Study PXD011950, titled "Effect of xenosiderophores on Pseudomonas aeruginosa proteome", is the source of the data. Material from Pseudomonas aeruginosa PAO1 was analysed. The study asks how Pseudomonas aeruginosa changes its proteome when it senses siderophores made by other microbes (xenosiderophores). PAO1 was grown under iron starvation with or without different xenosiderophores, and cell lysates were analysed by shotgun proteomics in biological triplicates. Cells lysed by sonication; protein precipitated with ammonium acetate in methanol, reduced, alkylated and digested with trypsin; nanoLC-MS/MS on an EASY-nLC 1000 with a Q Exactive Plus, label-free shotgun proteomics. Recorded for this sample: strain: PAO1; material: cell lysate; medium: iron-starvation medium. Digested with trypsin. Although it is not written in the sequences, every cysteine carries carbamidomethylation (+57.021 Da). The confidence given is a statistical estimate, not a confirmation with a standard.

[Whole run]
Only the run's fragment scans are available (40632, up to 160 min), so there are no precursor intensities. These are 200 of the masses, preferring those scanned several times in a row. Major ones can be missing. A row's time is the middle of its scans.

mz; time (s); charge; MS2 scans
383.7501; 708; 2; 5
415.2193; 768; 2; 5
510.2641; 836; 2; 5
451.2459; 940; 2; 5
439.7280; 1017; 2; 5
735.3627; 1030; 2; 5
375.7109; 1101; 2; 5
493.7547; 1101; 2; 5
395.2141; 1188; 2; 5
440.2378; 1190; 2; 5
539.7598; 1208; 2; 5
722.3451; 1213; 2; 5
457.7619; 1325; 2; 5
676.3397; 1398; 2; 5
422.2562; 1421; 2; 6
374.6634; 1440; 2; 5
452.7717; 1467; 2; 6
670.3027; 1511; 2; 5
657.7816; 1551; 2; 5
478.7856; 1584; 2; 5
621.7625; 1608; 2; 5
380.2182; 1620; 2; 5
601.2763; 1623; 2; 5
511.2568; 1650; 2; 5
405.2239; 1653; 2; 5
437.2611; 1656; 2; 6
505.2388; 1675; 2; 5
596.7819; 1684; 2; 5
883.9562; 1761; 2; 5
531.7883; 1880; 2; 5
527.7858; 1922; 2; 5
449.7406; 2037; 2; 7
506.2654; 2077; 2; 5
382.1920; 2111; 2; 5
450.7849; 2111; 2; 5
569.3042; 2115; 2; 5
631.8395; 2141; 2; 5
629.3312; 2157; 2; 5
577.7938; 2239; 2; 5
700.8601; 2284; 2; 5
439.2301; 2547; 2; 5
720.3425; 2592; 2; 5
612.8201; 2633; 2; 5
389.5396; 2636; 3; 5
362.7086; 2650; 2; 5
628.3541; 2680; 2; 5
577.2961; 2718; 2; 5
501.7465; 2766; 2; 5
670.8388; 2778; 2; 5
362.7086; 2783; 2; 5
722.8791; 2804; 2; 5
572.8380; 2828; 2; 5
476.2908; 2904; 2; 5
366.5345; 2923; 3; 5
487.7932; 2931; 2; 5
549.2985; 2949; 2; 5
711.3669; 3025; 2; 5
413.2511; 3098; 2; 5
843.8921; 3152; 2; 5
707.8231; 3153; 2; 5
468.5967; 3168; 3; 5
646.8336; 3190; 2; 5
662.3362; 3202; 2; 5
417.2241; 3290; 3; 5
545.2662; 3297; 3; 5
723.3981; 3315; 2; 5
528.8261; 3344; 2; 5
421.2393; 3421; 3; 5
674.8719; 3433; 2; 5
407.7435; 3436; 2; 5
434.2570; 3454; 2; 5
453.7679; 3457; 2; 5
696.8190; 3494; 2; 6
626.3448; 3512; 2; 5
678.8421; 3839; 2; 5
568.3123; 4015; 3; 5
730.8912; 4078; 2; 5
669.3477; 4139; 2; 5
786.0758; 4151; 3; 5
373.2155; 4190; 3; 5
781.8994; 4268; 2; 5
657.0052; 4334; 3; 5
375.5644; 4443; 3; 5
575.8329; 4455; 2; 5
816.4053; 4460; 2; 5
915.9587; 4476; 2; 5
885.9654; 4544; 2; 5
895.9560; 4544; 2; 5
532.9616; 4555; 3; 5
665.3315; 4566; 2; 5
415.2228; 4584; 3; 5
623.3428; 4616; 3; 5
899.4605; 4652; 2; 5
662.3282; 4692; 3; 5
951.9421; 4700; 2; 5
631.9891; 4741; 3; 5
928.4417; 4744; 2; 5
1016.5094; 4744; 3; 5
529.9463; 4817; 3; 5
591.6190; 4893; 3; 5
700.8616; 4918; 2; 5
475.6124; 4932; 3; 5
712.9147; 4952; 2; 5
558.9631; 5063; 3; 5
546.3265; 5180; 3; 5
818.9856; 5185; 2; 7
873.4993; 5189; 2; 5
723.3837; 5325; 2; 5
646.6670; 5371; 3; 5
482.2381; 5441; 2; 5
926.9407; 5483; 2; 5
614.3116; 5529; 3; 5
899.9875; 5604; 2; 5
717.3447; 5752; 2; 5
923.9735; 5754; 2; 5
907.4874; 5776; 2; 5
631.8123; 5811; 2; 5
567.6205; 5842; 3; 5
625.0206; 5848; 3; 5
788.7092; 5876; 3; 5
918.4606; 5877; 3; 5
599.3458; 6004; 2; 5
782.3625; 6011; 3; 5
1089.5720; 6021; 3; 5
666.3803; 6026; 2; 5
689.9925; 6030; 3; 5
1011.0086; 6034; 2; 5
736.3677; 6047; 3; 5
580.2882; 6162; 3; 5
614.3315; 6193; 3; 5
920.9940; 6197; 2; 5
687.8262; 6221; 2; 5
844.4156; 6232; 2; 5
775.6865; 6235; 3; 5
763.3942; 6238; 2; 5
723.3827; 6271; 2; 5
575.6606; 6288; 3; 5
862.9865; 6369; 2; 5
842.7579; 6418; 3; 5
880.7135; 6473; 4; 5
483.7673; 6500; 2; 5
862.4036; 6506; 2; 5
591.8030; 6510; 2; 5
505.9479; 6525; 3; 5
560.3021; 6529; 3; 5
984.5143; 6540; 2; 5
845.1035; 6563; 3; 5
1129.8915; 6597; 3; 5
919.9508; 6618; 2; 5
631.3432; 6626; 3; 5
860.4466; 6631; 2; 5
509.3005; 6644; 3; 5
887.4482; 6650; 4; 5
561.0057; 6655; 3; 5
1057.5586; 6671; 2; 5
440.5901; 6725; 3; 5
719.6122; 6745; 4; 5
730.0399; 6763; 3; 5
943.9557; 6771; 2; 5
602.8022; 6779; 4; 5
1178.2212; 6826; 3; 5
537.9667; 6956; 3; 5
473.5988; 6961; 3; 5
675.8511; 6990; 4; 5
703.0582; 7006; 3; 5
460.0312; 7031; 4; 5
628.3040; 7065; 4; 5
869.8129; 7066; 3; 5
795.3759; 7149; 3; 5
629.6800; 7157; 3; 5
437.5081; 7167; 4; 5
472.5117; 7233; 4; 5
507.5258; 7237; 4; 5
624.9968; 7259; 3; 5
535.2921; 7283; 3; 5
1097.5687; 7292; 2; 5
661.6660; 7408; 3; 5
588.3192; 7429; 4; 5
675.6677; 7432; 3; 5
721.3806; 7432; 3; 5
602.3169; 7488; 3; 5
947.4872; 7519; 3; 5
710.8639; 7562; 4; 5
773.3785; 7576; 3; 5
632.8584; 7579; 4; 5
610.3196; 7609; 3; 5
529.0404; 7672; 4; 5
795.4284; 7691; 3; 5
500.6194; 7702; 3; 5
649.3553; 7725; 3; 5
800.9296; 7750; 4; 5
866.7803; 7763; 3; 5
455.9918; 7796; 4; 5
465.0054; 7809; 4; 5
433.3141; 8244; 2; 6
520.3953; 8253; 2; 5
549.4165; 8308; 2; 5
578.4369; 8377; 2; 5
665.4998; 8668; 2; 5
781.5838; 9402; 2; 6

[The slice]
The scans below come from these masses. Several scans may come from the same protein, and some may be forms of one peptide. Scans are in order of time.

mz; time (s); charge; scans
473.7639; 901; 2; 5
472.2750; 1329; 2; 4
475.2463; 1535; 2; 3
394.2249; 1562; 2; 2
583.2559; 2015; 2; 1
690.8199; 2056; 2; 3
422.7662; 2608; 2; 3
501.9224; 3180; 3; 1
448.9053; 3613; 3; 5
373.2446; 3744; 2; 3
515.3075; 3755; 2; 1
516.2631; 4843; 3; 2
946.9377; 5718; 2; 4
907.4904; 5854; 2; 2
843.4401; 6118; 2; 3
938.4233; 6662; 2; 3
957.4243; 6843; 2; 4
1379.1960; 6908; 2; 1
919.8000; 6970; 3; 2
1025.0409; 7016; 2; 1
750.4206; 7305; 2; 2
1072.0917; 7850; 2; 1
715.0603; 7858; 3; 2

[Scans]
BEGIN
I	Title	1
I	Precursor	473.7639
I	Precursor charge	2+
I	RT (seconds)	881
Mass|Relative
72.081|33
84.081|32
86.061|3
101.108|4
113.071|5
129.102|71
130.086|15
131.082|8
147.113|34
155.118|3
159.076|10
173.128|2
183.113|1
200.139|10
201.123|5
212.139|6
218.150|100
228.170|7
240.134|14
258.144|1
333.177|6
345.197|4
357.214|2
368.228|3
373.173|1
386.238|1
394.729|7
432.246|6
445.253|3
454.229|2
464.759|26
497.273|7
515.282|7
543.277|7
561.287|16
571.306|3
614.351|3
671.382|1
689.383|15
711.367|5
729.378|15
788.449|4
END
Fragment assignments: 147.113 (y(1) +K) | 218.150 (y(2) +A) | 333.177 (y(3) +D) | 432.246 (y(4) +V) | 561.287 (y(5) +E) | 689.383 (y(6) +K) | 345.197 (y(6)++) | 788.449 (y(7) +V) | 394.729 (y(7)++) | 445.253 (y(8)++ +T) | 159.076 (b(2) +GT) | 258.144 (b(3) +V) | 386.238 (b(4) +K) | 515.282 (b(5) +E) | 614.351 (b(6) +V) | 729.378 (b(7) +D) | 129.102 (y(1)-H2O) | 130.086 (y(1)-NH3) | 200.139 (y(2)-H2O) | 201.123 (y(2)-NH3) | 543.277 (y(5)-H2O) | 240.134 (b(3)-H2O) | 368.228 (b(4)-H2O) | 497.273 (b(5)-H2O) | 711.367 (b(7)-H2O) | 131.082 (a(2)) | 464.759 (precursor-H2O++) | 228.170 (int VK) | 357.214 (int VKE) | 72.081 (imm(V)) | 84.081 (imm(K-NH3)) | 101.108 (imm(K))
Assignment: GTVKEVDAK (near certain, 99%)
From: Small ribosomal subunit protein bS1 (rpsA, Q9HZ71)

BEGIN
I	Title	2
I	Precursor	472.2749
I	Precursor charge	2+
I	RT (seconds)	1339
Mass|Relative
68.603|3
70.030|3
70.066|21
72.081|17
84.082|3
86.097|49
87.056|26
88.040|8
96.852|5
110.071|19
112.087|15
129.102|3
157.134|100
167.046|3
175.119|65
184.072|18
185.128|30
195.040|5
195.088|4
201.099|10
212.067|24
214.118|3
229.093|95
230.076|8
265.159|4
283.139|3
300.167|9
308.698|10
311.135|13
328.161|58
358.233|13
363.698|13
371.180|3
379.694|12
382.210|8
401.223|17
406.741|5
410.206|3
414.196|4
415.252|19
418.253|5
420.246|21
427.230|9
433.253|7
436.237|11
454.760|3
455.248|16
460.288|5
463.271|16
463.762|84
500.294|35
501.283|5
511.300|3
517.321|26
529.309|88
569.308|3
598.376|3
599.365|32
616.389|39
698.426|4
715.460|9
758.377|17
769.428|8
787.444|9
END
Fragment assignments: 175.119 (y(1) +R) | 418.253 (y(3) +SR) | 517.321 (y(4) +V) | 616.389 (y(5) +V) | 308.698 (y(5)++) | 715.460 (y(6) +V) | 358.233 (y(6)++) | 415.252 (y(7)++ +N) | 229.093 (b(2) +NN) | 328.161 (b(3) +V) | 427.230 (b(4) +V) | 769.428 (b(7) +VSR) | 401.223 (y(3)-NH3) | 500.294 (y(4)-NH3) | 598.376 (y(5)-H2O) | 599.365 (y(5)-NH3) | 698.426 (y(6)-NH3) | 406.741 (y(7)-NH3++) | 212.067 (b(2)-NH3) | 311.135 (b(3)-NH3) | 410.206 (b(4)-NH3) | 87.056 (a(1)) | 201.099 (a(2)) | 300.167 (a(3)) | 463.271 (precursor-H2O++) | 463.762 (precursor-NH3++) | 214.118 (int NV) | 72.081 (imm(V)) | 112.087 (imm(R-NH3))
Assignment: NNVVVSRR (near certain, 99%)
From: Small ribosomal subunit protein bS1 (rpsA, Q9HZ71)

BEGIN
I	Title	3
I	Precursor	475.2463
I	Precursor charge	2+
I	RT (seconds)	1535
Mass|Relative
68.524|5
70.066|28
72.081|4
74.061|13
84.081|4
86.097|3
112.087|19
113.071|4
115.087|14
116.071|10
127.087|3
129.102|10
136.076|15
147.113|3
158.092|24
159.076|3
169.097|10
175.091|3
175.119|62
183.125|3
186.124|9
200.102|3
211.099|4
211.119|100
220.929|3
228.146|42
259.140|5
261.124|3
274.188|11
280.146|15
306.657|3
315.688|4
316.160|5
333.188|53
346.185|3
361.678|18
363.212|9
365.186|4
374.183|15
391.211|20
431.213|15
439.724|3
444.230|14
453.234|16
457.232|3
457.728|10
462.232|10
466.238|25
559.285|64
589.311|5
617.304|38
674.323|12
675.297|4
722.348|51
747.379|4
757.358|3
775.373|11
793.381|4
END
Fragment assignments: 175.119 (y(1) +R) | 333.188 (y(3) +GT) | 462.232 (y(4) +E) | 559.285 (y(5) +P) | 280.146 (y(5)++) | 722.348 (y(6) +Y) | 361.678 (y(6)++) | 439.724 (y(7)++ +R) | 228.146 (b(2) +AR) | 391.211 (b(3) +Y) | 617.304 (b(5) +PE) | 674.323 (b(6) +G) | 775.373 (b(7) +T) | 158.092 (y(1)-NH3) | 259.140 (y(2)-NH3) | 316.160 (y(3)-NH3) | 431.213 (y(7)-NH3++) | 211.119 (b(2)-NH3) | 374.183 (b(3)-NH3) | 757.358 (b(7)-H2O) | 363.212 (a(3)) | 589.311 (a(5)) | 747.379 (a(7)) | 466.238 (precursor-H2O++) | 159.076 (int GT) | 261.124 (int YP) | 70.066 (imm(P)) | 74.061 (imm(T)) | 112.087 (imm(R-NH3)) | 136.076 (imm(Y))
Assignment: ARYPEGTR (near certain, 99%)
From: Small ribosomal subunit protein bS1 (rpsA, Q9HZ71)

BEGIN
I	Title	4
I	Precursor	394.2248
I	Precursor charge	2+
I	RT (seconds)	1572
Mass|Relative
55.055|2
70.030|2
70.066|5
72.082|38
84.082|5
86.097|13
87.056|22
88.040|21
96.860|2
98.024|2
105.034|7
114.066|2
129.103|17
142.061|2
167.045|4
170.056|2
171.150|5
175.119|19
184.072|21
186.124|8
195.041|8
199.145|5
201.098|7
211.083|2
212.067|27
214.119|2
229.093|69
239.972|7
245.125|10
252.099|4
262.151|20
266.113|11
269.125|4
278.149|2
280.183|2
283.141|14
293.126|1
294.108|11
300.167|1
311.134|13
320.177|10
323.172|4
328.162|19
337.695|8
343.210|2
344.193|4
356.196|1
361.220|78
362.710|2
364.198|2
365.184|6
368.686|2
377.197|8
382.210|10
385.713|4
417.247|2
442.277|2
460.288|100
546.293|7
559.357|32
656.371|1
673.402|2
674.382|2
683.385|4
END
Compared with scan 2, the neutral mass is about 156.10 Da lighter. Recurring here: scan 2's b(2), b(3) and y(1). Moved by the same mass, divided by the ion's charge: scan 2's y(3) to 262.151 (y(2) here), y(4) to 361.220 (y(3) here), y(5) to 460.288 (y(4) here), y(6) to 559.357 (y(5) here), y(6)++ to 280.183 (y(5)++ here).
Fragment assignments: 175.119 (y(1) +R) | 262.151 (y(2) +S) | 361.220 (y(3) +V) | 460.288 (y(4) +V) | 559.357 (y(5) +V) | 280.183 (y(5)++) | 673.402 (y(6) +N) | 229.093 (b(2) +NN) | 328.162 (b(3) +V) | 245.125 (y(2)-NH3) | 343.210 (y(3)-H2O) | 344.193 (y(3)-NH3) | 442.277 (y(4)-H2O) | 656.371 (y(6)-NH3) | 211.083 (b(2)-H2O) | 212.067 (b(2)-NH3) | 311.134 (b(3)-NH3) | 87.056 (a(1)) | 201.098 (a(2)) | 300.167 (a(3)) | 385.713 (precursor-NH3++) | 171.150 (int VV-CO) | 186.124 (int NV-CO) | 199.145 (int VV) | 214.119 (int NV) | 72.082 (imm(V))
Assignment: NNVVVSR (near certain, 99%)
From: Small ribosomal subunit protein bS1 (rpsA, Q9HZ71)

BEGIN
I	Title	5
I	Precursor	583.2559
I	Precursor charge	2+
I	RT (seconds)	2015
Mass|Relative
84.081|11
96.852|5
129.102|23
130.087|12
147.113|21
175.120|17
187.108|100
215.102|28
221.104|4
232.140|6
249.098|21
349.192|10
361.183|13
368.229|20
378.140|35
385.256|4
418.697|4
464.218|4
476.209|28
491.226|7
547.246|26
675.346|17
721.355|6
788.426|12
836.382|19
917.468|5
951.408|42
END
Fragment assignments: 147.113 (y(1) +K) | 349.192 (y(3) +AM) | 464.218 (y(4) +D) | 721.355 (y(6) +EK) | 361.183 (y(6)++) | 836.382 (y(7) +D) | 418.697 (y(7)++) | 951.408 (y(8) +D) | 476.209 (y(8)++) | 215.102 (b(2) +DV) | 129.102 (y(1)-H2O) | 130.087 (y(1)-NH3) | 187.108 (a(2)) | 84.081 (imm(K-NH3))
Assignment: DVDDEKDAMK (near certain, 99%)
From: Small ribosomal subunit protein bS1 (rpsA, Q9HZ71)

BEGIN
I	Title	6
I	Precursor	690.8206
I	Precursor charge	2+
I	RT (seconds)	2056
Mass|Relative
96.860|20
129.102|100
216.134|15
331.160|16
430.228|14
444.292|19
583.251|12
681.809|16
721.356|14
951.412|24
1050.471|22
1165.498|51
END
Compared with scan 5, the neutral mass is about 215.13 Da heavier. Recurring here: scan 5's y(6) and y(8). Moved by the same mass: scan 5's b(2) to 430.228 (b(4) here).
Fragment assignments: 721.356 (y(6)) | 951.412 (y(8) +DD) | 1050.471 (y(9) +V) | 1165.498 (y(10) +D) | 583.251 (y(10)++) | 216.134 (b(2) +SK) | 331.160 (b(3) +D) | 430.228 (b(4) +V) | 129.102 (y(1)-H2O) | 681.809 (precursor-H2O++)
Assignment: SKDVDDEKDAMK (very likely, 90%)
From: Small ribosomal subunit protein bS1 (rpsA, Q9HZ71)

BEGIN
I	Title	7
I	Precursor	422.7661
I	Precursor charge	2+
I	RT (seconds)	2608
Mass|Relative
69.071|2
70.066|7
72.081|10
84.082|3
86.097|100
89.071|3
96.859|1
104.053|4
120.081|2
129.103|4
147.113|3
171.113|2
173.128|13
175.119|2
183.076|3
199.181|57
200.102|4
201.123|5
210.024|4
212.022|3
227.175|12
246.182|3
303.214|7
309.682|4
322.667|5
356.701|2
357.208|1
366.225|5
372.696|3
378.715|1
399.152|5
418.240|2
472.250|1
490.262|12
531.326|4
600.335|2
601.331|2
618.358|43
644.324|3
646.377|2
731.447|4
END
Fragment assignments: 147.113 (y(1) +K) | 303.214 (y(2) +R) | 418.240 (y(3) +D) | 531.326 (y(4) +I) | 618.358 (y(5) +S) | 309.682 (y(5)++) | 731.447 (y(6) +I) | 366.225 (y(6)++) | 227.175 (b(2) +II) | 129.103 (y(1)-H2O) | 601.331 (y(5)-NH3) | 199.181 (a(2)) | 173.128 (int IS-CO) | 201.123 (int IS) | 472.250 (int SIDR) | 84.082 (imm(K-NH3)) | 86.097 (imm(L/I))
Assignment: IISIDRK (near certain, 99%)
From: Small ribosomal subunit protein bS1 (rpsA, Q9HZ71)

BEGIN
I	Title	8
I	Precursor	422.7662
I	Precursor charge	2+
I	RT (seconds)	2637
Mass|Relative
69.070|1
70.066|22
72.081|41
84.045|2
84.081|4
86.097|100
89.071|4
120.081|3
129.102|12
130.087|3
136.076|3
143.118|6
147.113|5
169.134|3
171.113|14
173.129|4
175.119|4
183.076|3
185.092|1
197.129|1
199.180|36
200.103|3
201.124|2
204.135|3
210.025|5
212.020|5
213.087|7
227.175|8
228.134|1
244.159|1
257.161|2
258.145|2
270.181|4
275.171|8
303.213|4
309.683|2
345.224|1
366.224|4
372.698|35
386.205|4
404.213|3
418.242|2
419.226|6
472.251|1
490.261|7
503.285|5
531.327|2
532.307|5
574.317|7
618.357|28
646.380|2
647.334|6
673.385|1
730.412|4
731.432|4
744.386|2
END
The same precursor as scan 7 and at about the same time. The peaks in common include that scan's b(2), y(1), y(2), y(3), y(4), y(5), y(5)++ and y(6)++.
Fragment assignments: 147.113 (y(1) +K) | 303.213 (y(2) +R) | 418.242 (y(3) +D) | 531.327 (y(4) +I) | 618.357 (y(5) +S) | 309.683 (y(5)++) | 366.224 (y(6)++ +I) | 227.175 (b(2) +II) | 129.102 (y(1)-H2O) | 130.087 (y(1)-NH3) | 257.161 (y(4)-H2O++) | 199.180 (a(2)) | 173.129 (int IS-CO) | 201.124 (int IS) | 472.251 (int SIDR) | 84.081 (imm(K-NH3)) | 86.097 (imm(L/I))
Assignment: IISIDRK (near certain, 99%)
From: Small ribosomal subunit protein bS1 (rpsA, Q9HZ71)
Likely co-fragmented peptide: LGVAVEQK (2+), giving 171.113 (b(2)) | 270.181 (b(3)) | 275.171 (y(2)) | 404.213 (y(3)) | 503.285 (y(4)) | 574.317 (y(5)) | 673.385 (y(6)) | 730.412 (y(7))

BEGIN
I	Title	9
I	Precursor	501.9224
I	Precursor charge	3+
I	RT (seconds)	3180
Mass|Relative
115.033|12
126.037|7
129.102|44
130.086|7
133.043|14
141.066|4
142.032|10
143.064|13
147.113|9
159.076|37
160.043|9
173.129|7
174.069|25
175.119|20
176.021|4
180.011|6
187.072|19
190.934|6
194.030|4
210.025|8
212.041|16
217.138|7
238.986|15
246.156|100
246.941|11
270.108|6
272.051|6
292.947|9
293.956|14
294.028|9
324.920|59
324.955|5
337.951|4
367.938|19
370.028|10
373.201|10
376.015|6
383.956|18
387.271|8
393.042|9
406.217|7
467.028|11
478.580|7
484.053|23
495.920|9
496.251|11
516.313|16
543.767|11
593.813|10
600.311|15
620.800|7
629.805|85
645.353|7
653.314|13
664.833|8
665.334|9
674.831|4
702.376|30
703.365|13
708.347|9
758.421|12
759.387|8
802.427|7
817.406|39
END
Fragment assignments: 175.119 (y(1) +R) | 246.156 (y(2) +A) | 373.201 (y(6)++) | 406.217 (y(10)+++) | 159.076 (b(2) +AS) | 629.805 (b(11)++) | 543.767 (y(9)-NH3++) | 600.311 (y(10)-NH3++) | 664.833 (y(11)-NH3++) | 708.347 (y(12)-NH3++) | 141.066 (b(2)-H2O) | 270.108 (b(3)-H2O) | 620.800 (b(11)-H2O++) | 495.920 (precursor-H2O+++) | 496.251 (precursor-NH3+++) | 665.334 (y(11)-NH3++ 13C)
Assignment: ASEISRDRVEDAR (toss-up, 50%)
From: Small ribosomal subunit protein bS1 (rpsA, Q9HZ71), if the peptide is right

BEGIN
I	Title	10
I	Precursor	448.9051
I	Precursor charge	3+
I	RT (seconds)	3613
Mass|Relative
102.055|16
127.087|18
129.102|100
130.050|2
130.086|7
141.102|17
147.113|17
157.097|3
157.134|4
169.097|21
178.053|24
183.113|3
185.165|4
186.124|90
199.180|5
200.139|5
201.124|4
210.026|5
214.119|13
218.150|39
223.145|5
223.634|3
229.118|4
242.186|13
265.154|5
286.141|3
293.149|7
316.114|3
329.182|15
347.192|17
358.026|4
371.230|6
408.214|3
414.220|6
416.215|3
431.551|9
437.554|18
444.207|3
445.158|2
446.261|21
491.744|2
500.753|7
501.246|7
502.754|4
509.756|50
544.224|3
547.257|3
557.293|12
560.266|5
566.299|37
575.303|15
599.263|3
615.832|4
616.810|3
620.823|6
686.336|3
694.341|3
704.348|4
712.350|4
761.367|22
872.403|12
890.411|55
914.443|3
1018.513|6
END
Fragment assignments: 147.113 (y(1) +K) | 218.150 (y(2) +A) | 347.192 (y(3) +E) | 446.261 (y(4) +V) | 223.634 (y(4)++) | 575.303 (y(5) +E) | 704.348 (y(6) +E) | 761.367 (y(7) +G) | 890.411 (y(8) +E) | 1018.513 (y(9) +K) | 509.756 (y(9)++) | 566.299 (y(10)++ +L) | 615.832 (y(11)++ +V) | 214.119 (b(2) +NV) | 129.102 (y(1)-H2O) | 130.086 (y(1)-NH3) | 200.139 (y(2)-H2O) | 201.124 (y(2)-NH3) | 329.182 (y(3)-H2O) | 557.293 (y(5)-H2O) | 686.336 (y(6)-H2O) | 872.403 (y(8)-H2O) | 500.753 (y(9)-H2O++) | 501.246 (y(9)-NH3++) | 186.124 (a(2)) | 229.118 (int EV) | 242.186 (int LK) | 316.114 (int EGE) | 371.230 (int LKE) | 444.207 (int KEGE) | 445.158 (int EGEE) | 102.055 (imm(E))
Assignment: NVLKEGEEVEAK (near certain, 99%)
From: Small ribosomal subunit protein bS1 (rpsA, Q9HZ71)

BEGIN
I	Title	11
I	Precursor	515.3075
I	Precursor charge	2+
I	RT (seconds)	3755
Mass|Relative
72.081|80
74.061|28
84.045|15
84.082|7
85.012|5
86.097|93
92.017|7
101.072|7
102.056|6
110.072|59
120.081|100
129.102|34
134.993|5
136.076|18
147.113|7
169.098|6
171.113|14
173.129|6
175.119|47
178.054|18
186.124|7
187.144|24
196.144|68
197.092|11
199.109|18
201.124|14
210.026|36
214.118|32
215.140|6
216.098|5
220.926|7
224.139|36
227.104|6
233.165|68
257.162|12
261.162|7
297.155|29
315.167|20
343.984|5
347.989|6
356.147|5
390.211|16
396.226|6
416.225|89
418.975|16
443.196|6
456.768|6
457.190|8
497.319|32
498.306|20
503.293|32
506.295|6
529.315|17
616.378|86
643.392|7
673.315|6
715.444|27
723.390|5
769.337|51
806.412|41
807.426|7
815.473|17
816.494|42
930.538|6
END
Fragment assignments: 175.119 (y(1) +R) | 390.211 (y(3) +NT) | 503.293 (y(4) +I) | 616.378 (y(5) +L) | 715.444 (y(6) +V) | 816.494 (y(7) +T) | 930.538 (y(8) +N) | 214.118 (b(2) +VN) | 315.167 (b(3) +T) | 456.768 (y(8)-H2O++) | 197.092 (b(2)-NH3) | 297.155 (b(3)-H2O) | 396.226 (b(4)-H2O) | 186.124 (a(2)) | 72.081 (imm(V)) | 74.061 (imm(T)) | 86.097 (imm(L/I))
Assignment: VNTVLINTR (near certain, 99%)
From: HlyD family efflux transporter periplasmic adaptor subunit (DT376_02770, A0A367MG20)

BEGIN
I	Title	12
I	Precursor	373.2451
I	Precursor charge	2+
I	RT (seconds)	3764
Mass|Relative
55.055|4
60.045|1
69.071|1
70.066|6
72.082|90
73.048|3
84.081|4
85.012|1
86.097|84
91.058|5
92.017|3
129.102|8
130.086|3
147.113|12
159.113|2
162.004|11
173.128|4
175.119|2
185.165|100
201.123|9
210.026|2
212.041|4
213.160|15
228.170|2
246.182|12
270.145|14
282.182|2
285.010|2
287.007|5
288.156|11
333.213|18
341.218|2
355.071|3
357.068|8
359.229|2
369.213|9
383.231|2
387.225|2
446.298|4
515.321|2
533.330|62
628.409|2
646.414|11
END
Fragment assignments: 147.113 (y(1) +K) | 246.182 (y(2) +V) | 333.213 (y(3) +S) | 446.298 (y(4) +L) | 533.330 (y(5) +S) | 646.414 (y(6) +I) | 213.160 (b(2) +VI) | 129.102 (y(1)-H2O) | 130.086 (y(1)-NH3) | 228.170 (y(2)-H2O) | 515.321 (y(5)-H2O) | 628.409 (y(6)-H2O) | 282.182 (b(3)-H2O) | 185.165 (a(2)) | 173.128 (int IS-CO) | 201.123 (int IS) | 270.145 (int SLS-H2O) | 288.156 (int SLS) | 387.225 (int SLSV) | 60.045 (imm(S)) | 72.082 (imm(V)) | 84.081 (imm(K-NH3)) | 86.097 (imm(L/I))
Assignment: VISLSVK (near certain, 99%)
From: Small ribosomal subunit protein bS1 (rpsA, Q9HZ71)

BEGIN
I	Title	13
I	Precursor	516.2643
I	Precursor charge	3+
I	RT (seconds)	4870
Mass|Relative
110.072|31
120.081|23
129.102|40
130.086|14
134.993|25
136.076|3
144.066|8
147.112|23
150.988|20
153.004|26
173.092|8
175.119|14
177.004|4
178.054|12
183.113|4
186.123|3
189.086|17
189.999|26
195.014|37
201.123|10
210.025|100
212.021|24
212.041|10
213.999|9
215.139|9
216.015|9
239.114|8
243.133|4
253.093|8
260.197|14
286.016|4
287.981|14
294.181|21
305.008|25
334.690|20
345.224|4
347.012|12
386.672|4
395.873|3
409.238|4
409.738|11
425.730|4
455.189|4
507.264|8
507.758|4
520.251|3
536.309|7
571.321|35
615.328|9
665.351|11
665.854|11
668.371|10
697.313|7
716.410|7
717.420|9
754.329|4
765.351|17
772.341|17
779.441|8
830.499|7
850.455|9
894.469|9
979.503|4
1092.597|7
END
Fragment assignments: 147.112 (y(1) +K) | 294.181 (y(2) +F) | 536.309 (y(4) +LE) | 665.351 (y(5) +E) | 850.455 (y(7) +GK) | 425.730 (y(7)++) | 979.503 (y(8) +E) | 1092.597 (y(9) +L) | 615.328 (y(10)++ +H) | 665.854 (y(11)++ +T) | 455.189 (b(4)) | 697.313 (b(6) +LE) | 754.329 (b(7) +G) | 129.102 (y(1)-H2O) | 130.086 (y(1)-NH3) | 189.086 (a(2)) | 110.072 (imm(H)) | 120.081 (imm(F))
Assignment: DTTHLEGKELEFK (near certain, 99%)
From: Small ribosomal subunit protein bS1 (rpsA, Q9HZ71)

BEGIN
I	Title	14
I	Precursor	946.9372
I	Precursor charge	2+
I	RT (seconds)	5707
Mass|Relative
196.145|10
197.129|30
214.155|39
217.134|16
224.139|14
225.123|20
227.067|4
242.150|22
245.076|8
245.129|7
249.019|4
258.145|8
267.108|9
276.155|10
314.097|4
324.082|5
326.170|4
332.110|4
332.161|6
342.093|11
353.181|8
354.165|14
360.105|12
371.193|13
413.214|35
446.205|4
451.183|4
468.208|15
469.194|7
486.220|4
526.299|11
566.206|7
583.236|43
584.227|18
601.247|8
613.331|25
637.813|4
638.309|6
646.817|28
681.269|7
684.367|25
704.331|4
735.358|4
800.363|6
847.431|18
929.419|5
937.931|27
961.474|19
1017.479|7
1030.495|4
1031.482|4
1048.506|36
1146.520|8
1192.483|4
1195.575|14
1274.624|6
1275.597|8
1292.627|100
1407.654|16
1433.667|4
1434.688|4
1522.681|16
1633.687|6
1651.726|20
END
Fragment assignments: 276.155 (y(2) +EK) | 413.214 (y(3) +H) | 526.299 (y(4) +L) | 613.331 (y(5) +S) | 684.367 (y(6) +A) | 847.431 (y(7) +Y) | 961.474 (y(8) +N) | 1048.506 (y(9) +S) | 1195.575 (y(10) +F) | 1292.627 (y(11) +P) | 646.817 (y(11)++) | 1407.654 (y(12) +D) | 704.331 (y(12)++) | 1522.681 (y(13) +D) | 1651.726 (y(14) +E) | 242.150 (b(2) +QL) | 371.193 (b(3) +E) | 486.220 (b(4) +D) | 601.247 (b(5) +D) | 258.145 (y(2)-H2O) | 1030.495 (y(9)-H2O) | 1031.482 (y(9)-NH3) | 1274.624 (y(11)-H2O) | 1275.597 (y(11)-NH3) | 637.813 (y(11)-H2O++) | 638.309 (y(11)-NH3++) | 224.139 (b(2)-H2O) | 225.123 (b(2)-NH3) | 353.181 (b(3)-H2O) | 354.165 (b(3)-NH3) | 468.208 (b(4)-H2O) | 469.194 (b(4)-NH3) | 583.236 (b(5)-H2O) | 681.269 (b(6)-NH3) | 1192.483 (b(10)-NH3) | 800.363 (b(14)-H2O++) | 214.155 (a(2)) | 937.931 (precursor-H2O++) | 217.134 (int PF-CO) | 227.067 (int ED-H2O) | 245.076 (int ED) | 245.129 (int PF) | 267.108 (int HE) | 332.161 (int PFS) | 342.093 (int EDD-H2O) | 360.105 (int EDD) | 446.205 (int PFSN)
Assignment: QLEDDPFSNYASLHEK (near certain, 99%)
From: Small ribosomal subunit protein bS1 (rpsA, Q9HZ71)

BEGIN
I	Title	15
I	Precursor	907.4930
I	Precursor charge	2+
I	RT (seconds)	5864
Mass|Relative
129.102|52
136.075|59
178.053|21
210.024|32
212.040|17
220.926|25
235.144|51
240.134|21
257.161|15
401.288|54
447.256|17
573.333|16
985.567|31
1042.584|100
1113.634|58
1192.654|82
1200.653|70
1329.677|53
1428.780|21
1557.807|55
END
Fragment assignments: 401.288 (y(3) +LIR) | 573.333 (y(5) +GD) | 985.567 (y(9)) | 1042.584 (y(10) +G) | 1113.634 (y(11) +A) | 1200.653 (y(12) +S) | 1329.677 (y(13) +E) | 1428.780 (y(14) +V) | 1557.807 (y(15) +E) | 257.161 (b(2) +KQ) | 240.134 (b(2)-NH3)
Assignment: KQEVESAGPTTIGDLIR (very likely, 90%)
From: Small ribosomal subunit protein bS1 (rpsA, Q9HZ71)

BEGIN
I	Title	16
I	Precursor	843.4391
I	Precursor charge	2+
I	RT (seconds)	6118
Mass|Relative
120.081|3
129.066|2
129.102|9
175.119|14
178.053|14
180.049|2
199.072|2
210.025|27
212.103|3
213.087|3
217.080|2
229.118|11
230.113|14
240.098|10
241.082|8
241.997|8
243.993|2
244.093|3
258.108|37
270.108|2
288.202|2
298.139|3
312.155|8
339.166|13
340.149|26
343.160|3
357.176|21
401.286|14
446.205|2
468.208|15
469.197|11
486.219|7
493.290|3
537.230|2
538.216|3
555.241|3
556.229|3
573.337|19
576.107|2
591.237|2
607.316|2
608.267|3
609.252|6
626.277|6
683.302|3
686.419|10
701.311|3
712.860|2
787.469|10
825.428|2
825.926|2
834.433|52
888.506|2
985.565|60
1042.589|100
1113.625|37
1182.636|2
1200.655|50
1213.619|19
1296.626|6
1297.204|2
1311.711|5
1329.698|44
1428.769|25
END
Relative to scan 15, the neutral mass is about 128.11 Da lighter. Recurring here: scan 15's y(3), y(5), y(9), y(10), y(11), y(12), y(13) and y(14).
Fragment assignments: 175.119 (y(1) +R) | 288.202 (y(2) +I) | 401.286 (y(3) +L) | 573.337 (y(5) +GD) | 686.419 (y(6) +I) | 787.469 (y(7) +T) | 888.506 (y(8) +T) | 985.565 (y(9) +P) | 493.290 (y(9)++) | 1042.589 (y(10) +G) | 1113.625 (y(11) +A) | 1200.655 (y(12) +S) | 1329.698 (y(13) +E) | 1428.769 (y(14) +V) | 258.108 (b(2) +QE) | 357.176 (b(3) +V) | 486.219 (b(4) +E) | 701.311 (b(7) +SAG) | 1182.636 (y(12)-H2O) | 240.098 (b(2)-H2O) | 241.082 (b(2)-NH3) | 339.166 (b(3)-H2O) | 340.149 (b(3)-NH3) | 468.208 (b(4)-H2O) | 469.197 (b(4)-NH3) | 555.241 (b(5)-H2O) | 556.229 (b(5)-NH3) | 626.277 (b(6)-H2O) | 683.302 (b(7)-H2O) | 230.113 (a(2)) | 834.433 (precursor-H2O++) | 129.066 (int AG) | 199.072 (int ES-H2O) | 217.080 (int ES) | 229.118 (int EV)
Assignment: QEVESAGPTTIGDLIR (near certain, 99%)
From: Small ribosomal subunit protein bS1 (rpsA, Q9HZ71)

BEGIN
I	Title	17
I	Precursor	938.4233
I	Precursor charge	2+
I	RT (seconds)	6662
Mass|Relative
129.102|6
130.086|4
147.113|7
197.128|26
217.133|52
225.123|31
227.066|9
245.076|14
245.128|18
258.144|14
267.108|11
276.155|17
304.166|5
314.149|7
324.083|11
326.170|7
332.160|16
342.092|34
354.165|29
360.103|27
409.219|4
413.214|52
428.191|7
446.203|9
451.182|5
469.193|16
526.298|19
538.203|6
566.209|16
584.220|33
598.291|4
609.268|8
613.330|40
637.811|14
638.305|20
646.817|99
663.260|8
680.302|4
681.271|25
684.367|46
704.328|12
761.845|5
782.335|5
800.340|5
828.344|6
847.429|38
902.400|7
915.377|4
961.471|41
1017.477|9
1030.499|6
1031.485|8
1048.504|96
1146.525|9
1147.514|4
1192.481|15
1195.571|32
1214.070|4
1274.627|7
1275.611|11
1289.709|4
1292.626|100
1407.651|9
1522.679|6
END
Compared with scan 14, the neutral mass is about 17.03 Da lighter. Shared peaks include that scan's y(8), y(9), y(10), y(11), y(11)++, y(12), y(12)++ and y(13). Moved by the same mass: scan 14's b(2) to 225.123, b(3) to 354.165, b(4) to 469.193, b(5) to 584.220.
Fragment assignments: 147.113 (y(1) +K) | 276.155 (y(2) +E) | 413.214 (y(3) +H) | 526.298 (y(4) +L) | 613.330 (y(5) +S) | 684.367 (y(6) +A) | 847.429 (y(7) +Y) | 961.471 (y(8) +N) | 1048.504 (y(9) +S) | 1195.571 (y(10) +F) | 598.291 (y(10)++) | 1292.626 (y(11) +P) | 646.817 (y(11)++) | 1407.651 (y(12) +D) | 704.328 (y(12)++) | 1522.679 (y(13) +D) | 761.845 (y(13)++) | 225.123 (b(2) +[-17.0265]-QL) | 354.165 (b(3) +E) | 469.193 (b(4) +D) | 584.220 (b(5) +D) | 681.271 (b(6) +P) | 828.344 (b(7) +F) | 915.377 (b(8) +S) | 1192.481 (b(10) +NY) | 129.102 (y(1)-H2O) | 130.086 (y(1)-NH3) | 258.144 (y(2)-H2O) | 1030.499 (y(9)-H2O) | 1031.485 (y(9)-NH3) | 637.811 (y(11)-H2O++) | 638.305 (y(11)-NH3++) | 451.182 (b(4)-H2O) | 566.209 (b(5)-H2O) | 663.260 (b(6)-H2O) | 197.128 (a(2)) | 326.170 (a(3)) | 800.340 (a(7)) | 217.133 (int PF-CO) | 227.066 (int ED-H2O) | 245.076 (int ED) | 245.128 (int PF) | 267.108 (int HE) | 314.149 (int PFS-H2O) | 332.160 (int PFS) | 342.092 (int EDD-H2O) | 360.103 (int EDD) | 409.219 (int ASLH) | 446.203 (int PFSN) | 609.268 (int PFSNY) | 680.302 (int PFSNYA)
Assignment: [-17.0265]-QLEDDPFSNYASLHEK (near certain, 99%)
From: Small ribosomal subunit protein bS1 (rpsA, Q9HZ71)

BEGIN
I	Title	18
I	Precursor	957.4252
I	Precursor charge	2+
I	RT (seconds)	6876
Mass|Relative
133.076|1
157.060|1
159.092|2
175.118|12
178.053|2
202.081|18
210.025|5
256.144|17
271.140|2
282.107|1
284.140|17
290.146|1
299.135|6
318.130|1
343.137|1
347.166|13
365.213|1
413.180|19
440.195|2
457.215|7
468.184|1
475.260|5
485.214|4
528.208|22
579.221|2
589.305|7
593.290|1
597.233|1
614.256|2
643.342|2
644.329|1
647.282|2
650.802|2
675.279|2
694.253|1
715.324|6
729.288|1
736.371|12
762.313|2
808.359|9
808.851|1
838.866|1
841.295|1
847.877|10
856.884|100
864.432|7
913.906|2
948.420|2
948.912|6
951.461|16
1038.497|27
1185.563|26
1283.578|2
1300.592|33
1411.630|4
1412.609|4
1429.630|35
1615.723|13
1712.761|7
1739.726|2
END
Fragment assignments: 175.118 (y(1) +R) | 290.146 (y(2) +D) | 347.166 (y(3) +G) | 475.260 (y(4) +K) | 589.305 (y(5) +N) | 736.371 (y(6) +F) | 864.432 (y(7) +Q) | 951.461 (y(8) +S) | 1038.497 (y(9) +S) | 1185.563 (y(10) +F) | 593.290 (y(10)++) | 1300.592 (y(11) +D) | 650.802 (y(11)++) | 1429.630 (y(12) +E) | 715.324 (y(12)++) | 1615.723 (y(13) +W) | 808.359 (y(13)++) | 1712.761 (y(14) +P) | 856.884 (y(14)++) | 913.906 (y(15)++ +N) | 202.081 (b(2) +SN) | 299.135 (b(3) +P) | 485.214 (b(4) +W) | 614.256 (b(5) +E) | 729.288 (b(6) +D) | 1739.726 (b(15)) | 1283.578 (y(11)-NH3) | 1411.630 (y(12)-H2O) | 1412.609 (y(12)-NH3) | 847.877 (y(14)-H2O++) | 282.107 (b(3)-NH3) | 468.184 (b(4)-NH3) | 597.233 (b(5)-NH3) | 271.140 (a(3)) | 948.420 (precursor-H2O++) | 948.912 (precursor-NH3++) | 256.144 (int PW-CO) | 284.140 (int PW) | 413.180 (int PWE) | 528.208 (int PWED) | 675.279 (int PWEDF) | 762.313 (int PWEDFS) | 159.092 (imm(W))
Assignment: SNPWEDFSSQFNKGDR (near certain, 99%)
From: Small ribosomal subunit protein bS1 (rpsA, Q9HZ71)

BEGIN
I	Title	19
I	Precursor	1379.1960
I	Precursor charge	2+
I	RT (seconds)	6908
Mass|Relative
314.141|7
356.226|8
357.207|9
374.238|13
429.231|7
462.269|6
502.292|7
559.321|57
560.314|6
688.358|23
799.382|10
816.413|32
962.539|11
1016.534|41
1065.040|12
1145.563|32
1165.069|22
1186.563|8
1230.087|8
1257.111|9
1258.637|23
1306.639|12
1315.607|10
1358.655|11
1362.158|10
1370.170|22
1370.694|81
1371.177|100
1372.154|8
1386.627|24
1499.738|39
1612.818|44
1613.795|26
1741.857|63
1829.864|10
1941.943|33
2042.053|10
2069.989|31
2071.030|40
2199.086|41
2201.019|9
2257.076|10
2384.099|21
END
Fragment assignments: 374.238 (y(3) +QVK) | 502.292 (y(4) +Q) | 559.321 (y(5) +G) | 688.358 (y(6) +E) | 816.413 (y(7) +Q) | 1016.534 (y(9) +SL) | 1145.563 (y(10) +E) | 1258.637 (y(11) +L) | 1065.040 (y(19)++) | 1165.069 (y(21)++ +AE) | 429.231 (b(4)) | 1186.563 (b(11)) | 1315.607 (b(12) +E) | 1386.627 (b(13) +A) | 1499.738 (b(14) +L) | 1612.818 (b(15) +L) | 1741.857 (b(16) +E) | 1941.943 (b(18) +SL) | 2069.989 (b(19) +Q) | 2199.086 (b(20) +E) | 2384.099 (b(22) +GQ) | 356.226 (y(3)-H2O) | 357.207 (y(3)-NH3) | 799.382 (y(7)-NH3) | 1358.655 (a(13)) | 1370.170 (precursor-H2O++) | 1370.694 (precursor-NH3++)
Assignment: SVLEAENSAEREALLESLQEGQQVK (near certain, 99%)
From: Small ribosomal subunit protein bS1 (rpsA, Q9HZ71)

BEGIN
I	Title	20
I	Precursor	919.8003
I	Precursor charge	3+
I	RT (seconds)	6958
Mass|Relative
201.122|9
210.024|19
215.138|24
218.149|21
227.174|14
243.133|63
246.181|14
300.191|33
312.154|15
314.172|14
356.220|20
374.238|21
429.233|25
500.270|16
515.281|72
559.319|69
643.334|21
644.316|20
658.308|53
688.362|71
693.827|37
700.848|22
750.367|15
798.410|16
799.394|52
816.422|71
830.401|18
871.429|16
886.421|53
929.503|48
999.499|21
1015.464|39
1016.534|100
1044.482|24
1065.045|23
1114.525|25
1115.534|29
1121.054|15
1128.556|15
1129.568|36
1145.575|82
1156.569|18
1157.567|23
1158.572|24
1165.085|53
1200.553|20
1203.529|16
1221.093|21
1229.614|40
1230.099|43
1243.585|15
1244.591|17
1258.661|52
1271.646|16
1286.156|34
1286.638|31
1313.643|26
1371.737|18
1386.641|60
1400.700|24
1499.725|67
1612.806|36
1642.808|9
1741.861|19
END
The same neutral mass as scan 19, in a different charge state. The peaks in common include that scan's y(5), y(6), y(7), y(9), y(10), y(11), y(19)++ and y(21)++.
Fragment assignments: 246.181 (y(2) +VK) | 374.238 (y(3) +Q) | 559.319 (y(5) +GQ) | 688.362 (y(6) +E) | 816.422 (y(7) +Q) | 929.503 (y(8) +L) | 1016.534 (y(9) +S) | 1145.575 (y(10) +E) | 1258.661 (y(11) +L) | 1371.737 (y(12) +L) | 1065.045 (y(19)++) | 1129.568 (y(20)++ +E) | 1165.085 (y(21)++ +A) | 1229.614 (y(22)++ +E) | 1286.156 (y(23)++ +L) | 300.191 (b(3) +SVL) | 429.233 (b(4) +E) | 500.270 (b(5) +A) | 830.401 (b(8) +ENS) | 658.308 (b(12)++) | 1386.641 (b(13) +A) | 693.827 (b(13)++) | 1499.725 (b(14) +L) | 750.367 (b(14)++) | 1612.806 (b(15) +L) | 1741.861 (b(16) +E) | 871.429 (b(16)++) | 1128.556 (b(21)++) | 798.410 (y(7)-H2O) | 799.394 (y(7)-NH3) | 999.499 (y(9)-NH3) | 1121.054 (y(20)-NH3++) | 1156.569 (y(21)-NH3++) | 1221.093 (y(22)-NH3++) | 201.122 (int SL) | 215.138 (int LE-CO) | 227.174 (int LL) | 243.133 (int LE) | 314.172 (int LEA) | 356.220 (int LLE)
Assignment: SVLEAENSAEREALLESLQEGQQVK (near certain, 99%)
From: Small ribosomal subunit protein bS1 (rpsA, Q9HZ71)

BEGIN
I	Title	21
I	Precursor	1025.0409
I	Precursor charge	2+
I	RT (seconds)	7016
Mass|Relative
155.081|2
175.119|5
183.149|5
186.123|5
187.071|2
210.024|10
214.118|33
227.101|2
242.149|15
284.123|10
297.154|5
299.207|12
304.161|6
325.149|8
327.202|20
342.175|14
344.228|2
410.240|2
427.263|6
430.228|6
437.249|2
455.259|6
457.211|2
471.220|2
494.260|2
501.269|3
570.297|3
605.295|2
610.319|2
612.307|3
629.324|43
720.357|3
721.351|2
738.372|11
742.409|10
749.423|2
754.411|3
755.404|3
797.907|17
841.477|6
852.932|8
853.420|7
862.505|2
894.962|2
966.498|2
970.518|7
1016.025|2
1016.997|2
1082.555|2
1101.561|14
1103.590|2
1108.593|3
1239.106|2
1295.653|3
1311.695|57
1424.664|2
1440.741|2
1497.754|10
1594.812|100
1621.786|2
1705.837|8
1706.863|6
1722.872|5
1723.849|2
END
Fragment assignments: 175.119 (y(1) +R) | 304.161 (y(2) +E) | 629.324 (y(5) +PVE) | 742.409 (y(6) +I) | 841.477 (y(7) +V) | 970.518 (y(8) +E) | 1101.561 (y(9) +M) | 1311.695 (y(11) +PI) | 1440.741 (y(12) +E) | 1497.754 (y(13) +G) | 1594.812 (y(14) +P) | 797.907 (y(14)++) | 1722.872 (y(15) +Q) | 214.118 (b(3) +GGV) | 327.202 (b(4) +I) | 455.259 (b(5) +Q) | 738.372 (b(8) +PGE) | 1705.837 (y(15)-NH3) | 852.932 (y(15)-H2O++) | 853.420 (y(15)-NH3++) | 437.249 (b(5)-H2O) | 721.351 (b(8)-NH3) | 186.123 (a(3)) | 299.207 (a(4)) | 427.263 (a(5)) | 1016.025 (precursor-H2O++) | 155.081 (int PG) | 187.071 (int GE) | 227.101 (int EP) | 242.149 (int IQ) | 284.123 (int PGE) | 494.260 (int PGEPI) | 570.297 (int PIMEV)
Assignment: GGVIQPGEPIMEVIPVEER (near certain, 99%)
From: HlyD family efflux transporter periplasmic adaptor subunit (DT376_02770, A0A367MG20)

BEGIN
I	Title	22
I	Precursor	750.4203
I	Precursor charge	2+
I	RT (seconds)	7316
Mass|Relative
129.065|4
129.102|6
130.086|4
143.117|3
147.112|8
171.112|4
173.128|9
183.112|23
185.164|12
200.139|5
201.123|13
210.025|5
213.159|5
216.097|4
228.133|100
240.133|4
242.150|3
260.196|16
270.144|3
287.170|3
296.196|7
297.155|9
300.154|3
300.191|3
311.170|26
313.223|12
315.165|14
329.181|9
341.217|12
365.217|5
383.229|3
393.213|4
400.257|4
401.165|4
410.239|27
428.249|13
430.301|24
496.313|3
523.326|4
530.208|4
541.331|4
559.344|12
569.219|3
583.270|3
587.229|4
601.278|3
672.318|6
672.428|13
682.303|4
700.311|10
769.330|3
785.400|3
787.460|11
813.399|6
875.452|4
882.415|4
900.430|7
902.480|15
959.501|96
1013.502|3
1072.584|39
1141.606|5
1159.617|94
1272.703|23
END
Fragment assignments: 147.112 (y(1) +K) | 260.196 (y(2) +L) | 430.301 (y(4) +GI) | 559.344 (y(5) +E) | 672.428 (y(6) +I) | 787.460 (y(7) +D) | 902.480 (y(8) +D) | 959.501 (y(9) +G) | 1072.584 (y(10) +L) | 1159.617 (y(11) +S) | 1272.703 (y(12) +I) | 129.065 (b(2) +GA) | 228.133 (b(3) +V) | 341.217 (b(4) +I) | 428.249 (b(5) +S) | 541.331 (b(6) +L) | 129.102 (y(1)-H2O) | 130.086 (y(1)-NH3) | 1141.606 (y(11)-H2O) | 410.239 (b(5)-H2O) | 523.326 (b(6)-H2O) | 200.139 (a(3)) | 313.223 (a(4)) | 400.257 (a(5)) | 143.117 (int AV-CO) | 171.112 (int AV) | 173.128 (int IS-CO) | 183.112 (int IS-H2O) | 185.164 (int VI-CO) | 201.123 (int IS) | 213.159 (int VI) | 300.154 (int IEG) | 300.191 (int VIS) | 401.165 (int LGDD)
Assignment: GAVISLGDDIEGILK (near certain, 99%)
From: Small ribosomal subunit protein bS1 (rpsA, Q9HZ71)

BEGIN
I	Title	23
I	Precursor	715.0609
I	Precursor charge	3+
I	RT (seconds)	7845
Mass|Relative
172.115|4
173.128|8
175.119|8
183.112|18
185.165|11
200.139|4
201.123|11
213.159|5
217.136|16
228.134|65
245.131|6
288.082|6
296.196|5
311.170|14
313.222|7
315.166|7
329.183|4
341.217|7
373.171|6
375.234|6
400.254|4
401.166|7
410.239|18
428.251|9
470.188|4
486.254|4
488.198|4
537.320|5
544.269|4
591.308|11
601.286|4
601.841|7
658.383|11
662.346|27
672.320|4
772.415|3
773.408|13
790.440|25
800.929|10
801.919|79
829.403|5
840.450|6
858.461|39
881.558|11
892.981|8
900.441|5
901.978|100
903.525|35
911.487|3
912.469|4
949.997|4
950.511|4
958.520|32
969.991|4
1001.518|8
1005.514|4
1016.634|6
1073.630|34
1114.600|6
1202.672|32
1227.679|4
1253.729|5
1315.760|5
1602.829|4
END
Compared with scan 22, this peptide measures about 643.33 Da heavier. Recurring here: that scan's b(3), b(4) and b(5). Moved by the same mass: scan 22's y(1) to 790.440 (y(7) here), y(2) to 903.525 (y(8) here), y(4) to 1073.630 (y(10) here), y(5) to 1202.672 (y(11) here), y(6) to 1315.760 (y(12) here).
Fragment assignments: 175.119 (y(1) +R) | 375.234 (y(3) +IS) | 591.308 (y(5) +SE) | 662.346 (y(6) +A) | 790.440 (y(7) +K) | 903.525 (y(8) +L) | 1073.630 (y(10) +GI) | 537.320 (y(10)++) | 1202.672 (y(11) +E) | 601.841 (y(11)++) | 1315.760 (y(12) +I) | 658.383 (y(12)++) | 773.408 (y(14)++ +DD) | 1602.829 (y(15) +G) | 801.919 (y(15)++) | 858.461 (y(16)++ +L) | 901.978 (y(17)++ +S) | 958.520 (y(18)++ +I) | 228.134 (b(3) +GAV) | 341.217 (b(4) +I) | 428.251 (b(5) +S) | 949.997 (y(18)-NH3++) | 410.239 (b(5)-H2O) | 200.139 (a(3)) | 313.222 (a(4)) | 400.254 (a(5)) | 173.128 (int IS-CO) | 183.112 (int IS-H2O) | 185.165 (int VI-CO) | 201.123 (int IS) | 213.159 (int VI) | 288.082 (int GDD) | 373.171 (int SLGD) | 401.166 (int LGDD)
Assignment: GAVISLGDDIEGILKASEISR (near certain, 99%)
From: Small ribosomal subunit protein bS1 (rpsA, Q9HZ71)

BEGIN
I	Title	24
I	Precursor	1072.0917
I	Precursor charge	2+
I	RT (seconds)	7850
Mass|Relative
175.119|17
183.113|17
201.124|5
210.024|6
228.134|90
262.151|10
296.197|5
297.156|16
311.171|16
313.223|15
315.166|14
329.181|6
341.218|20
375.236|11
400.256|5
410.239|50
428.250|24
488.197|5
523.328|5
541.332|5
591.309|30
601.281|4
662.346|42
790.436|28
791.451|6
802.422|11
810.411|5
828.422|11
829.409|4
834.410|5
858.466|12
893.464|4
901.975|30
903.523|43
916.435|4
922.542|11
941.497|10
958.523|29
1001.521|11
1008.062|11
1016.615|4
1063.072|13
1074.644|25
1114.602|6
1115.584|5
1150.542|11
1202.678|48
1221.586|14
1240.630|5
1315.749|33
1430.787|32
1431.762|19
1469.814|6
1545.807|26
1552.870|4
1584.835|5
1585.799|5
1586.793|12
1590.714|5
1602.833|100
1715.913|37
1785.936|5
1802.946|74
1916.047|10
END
Same neutral mass as scan 23, in a different charge state and at about the same time. Recurring here: that scan's y(7), y(8), y(11), y(12), y(15), y(16)++, y(17)++ and y(18)++.
Fragment assignments: 175.119 (y(1) +R) | 262.151 (y(2) +S) | 375.236 (y(3) +I) | 591.309 (y(5) +SE) | 662.346 (y(6) +A) | 790.436 (y(7) +K) | 903.523 (y(8) +L) | 1016.615 (y(9) +I) | 1202.678 (y(11) +EG) | 1315.749 (y(12) +I) | 1430.787 (y(13) +D) | 1545.807 (y(14) +D) | 1602.833 (y(15) +G) | 1715.913 (y(16) +L) | 858.466 (y(16)++) | 1802.946 (y(17) +S) | 901.975 (y(17)++) | 1916.047 (y(18) +I) | 958.523 (y(18)++) | 1008.062 (y(19)++ +V) | 228.134 (b(3) +GAV) | 341.218 (b(4) +I) | 428.250 (b(5) +S) | 541.332 (b(6) +L) | 828.422 (b(9) +GDD) | 941.497 (b(10) +I) | 1240.630 (b(13) +EGI) | 1552.870 (b(16) +LKA) | 1584.835 (y(15)-H2O) | 1585.799 (y(15)-NH3) | 1785.936 (y(17)-NH3) | 893.464 (y(17)-NH3++) | 410.239 (b(5)-H2O) | 523.328 (b(6)-H2O) | 810.411 (b(9)-H2O) | 313.223 (a(4)) | 400.256 (a(5)) | 1063.072 (precursor-H2O++) | 183.113 (int IS-H2O) | 201.124 (int IS)
Assignment: GAVISLGDDIEGILKASEISR (very likely, 90%)
From: Small ribosomal subunit protein bS1 (rpsA, Q9HZ71)

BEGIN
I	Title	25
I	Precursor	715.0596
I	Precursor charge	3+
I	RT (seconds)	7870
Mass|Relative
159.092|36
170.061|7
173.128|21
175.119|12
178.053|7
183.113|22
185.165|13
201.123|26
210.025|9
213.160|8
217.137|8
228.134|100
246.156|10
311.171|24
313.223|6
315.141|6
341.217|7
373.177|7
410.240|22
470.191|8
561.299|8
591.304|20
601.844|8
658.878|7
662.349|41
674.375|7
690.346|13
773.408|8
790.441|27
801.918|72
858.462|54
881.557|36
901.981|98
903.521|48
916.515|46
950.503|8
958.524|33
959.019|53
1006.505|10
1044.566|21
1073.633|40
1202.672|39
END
Same precursor as scan 23 and at about the same time. The peaks in common include scan 23's y(10), y(11), y(11)++, y(14)++, y(15)++, y(16)++, y(17)++ and y(18)++.
Fragment assignments: 175.119 (y(1) +R) | 591.304 (y(5)) | 662.349 (y(6) +A) | 790.441 (y(7) +K) | 903.521 (y(8) +L) | 1073.633 (y(10) +GI) | 1202.672 (y(11) +E) | 601.844 (y(11)++) | 773.408 (y(14)++ +DDI) | 801.918 (y(15)++ +G) | 858.462 (y(16)++ +L) | 901.981 (y(17)++ +S) | 958.524 (y(18)++ +I) | 228.134 (b(3) +GAV) | 341.217 (b(4) +I) | 410.240 (b(5)-H2O) | 313.223 (a(4)) | 173.128 (int IS-CO) | 183.113 (int IS-H2O) | 185.165 (int VI-CO) | 201.123 (int IS) | 213.160 (int VI) | 959.019 (y(18)++ 13C)
Assignment: GAVISLGDDIEGILKASEISR (near certain, 99%)
From: Small ribosomal subunit protein bS1 (rpsA, Q9HZ71)

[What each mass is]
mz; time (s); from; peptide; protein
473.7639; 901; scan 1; GTVKEVDAK; rpsA
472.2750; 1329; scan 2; NNVVVSRR; rpsA
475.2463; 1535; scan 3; ARYPEGTR; rpsA
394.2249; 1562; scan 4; NNVVVSR; rpsA
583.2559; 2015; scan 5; DVDDEKDAMK; rpsA
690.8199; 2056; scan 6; SKDVDDEKDAMK; rpsA
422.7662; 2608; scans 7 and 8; IISIDRK; rpsA
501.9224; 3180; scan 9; ASEISRDRVEDAR (only a guess); rpsA, if the peptide is right
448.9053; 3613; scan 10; NVLKEGEEVEAK; rpsA
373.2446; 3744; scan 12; VISLSVK; rpsA
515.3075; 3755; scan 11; VNTVLINTR; HlyD family efflux transporter periplasmic adaptor subunit (A0A367MG20)
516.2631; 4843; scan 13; DTTHLEGKELEFK; rpsA
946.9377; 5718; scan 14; QLEDDPFSNYASLHEK; rpsA
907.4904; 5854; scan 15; KQEVESAGPTTIGDLIR; rpsA
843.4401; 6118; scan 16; QEVESAGPTTIGDLIR; rpsA
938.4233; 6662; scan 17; [-17.0265]-QLEDDPFSNYASLHEK; rpsA
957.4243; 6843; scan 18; SNPWEDFSSQFNKGDR; rpsA
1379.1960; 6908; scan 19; SVLEAENSAEREALLESLQEGQQVK; rpsA
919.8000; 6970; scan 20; SVLEAENSAEREALLESLQEGQQVK; rpsA
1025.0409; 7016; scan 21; GGVIQPGEPIMEVIPVEER; HlyD family efflux transporter periplasmic adaptor subunit (A0A367MG20)
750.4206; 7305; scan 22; GAVISLGDDIEGILK; rpsA
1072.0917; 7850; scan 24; GAVISLGDDIEGILKASEISR; rpsA
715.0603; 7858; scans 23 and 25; GAVISLGDDIEGILKASEISR; rpsA

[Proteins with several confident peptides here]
- Scans 1, 2, 3, 4, 5, 6, 7, 8, 10, 12, 13, 14, 15, 16, 17, 18, 19, 20, 22, 23, 24 and 25: 17 peptides of Small ribosomal subunit protein bS1 (rpsA, Q9HZ71). These scans cover residues 143-155, 164-196, 272-279, 351-366, 435-450, 456-485, 493-511, 514-532 and 536-552 of its 559 residues. Scan 9 may belong here too.
- Scans 11 and 21: 2 peptides of HlyD family efflux transporter periplasmic adaptor subunit (DT376_02770, A0A367MG20). These scans cover residues 398-425 of its 536 residues.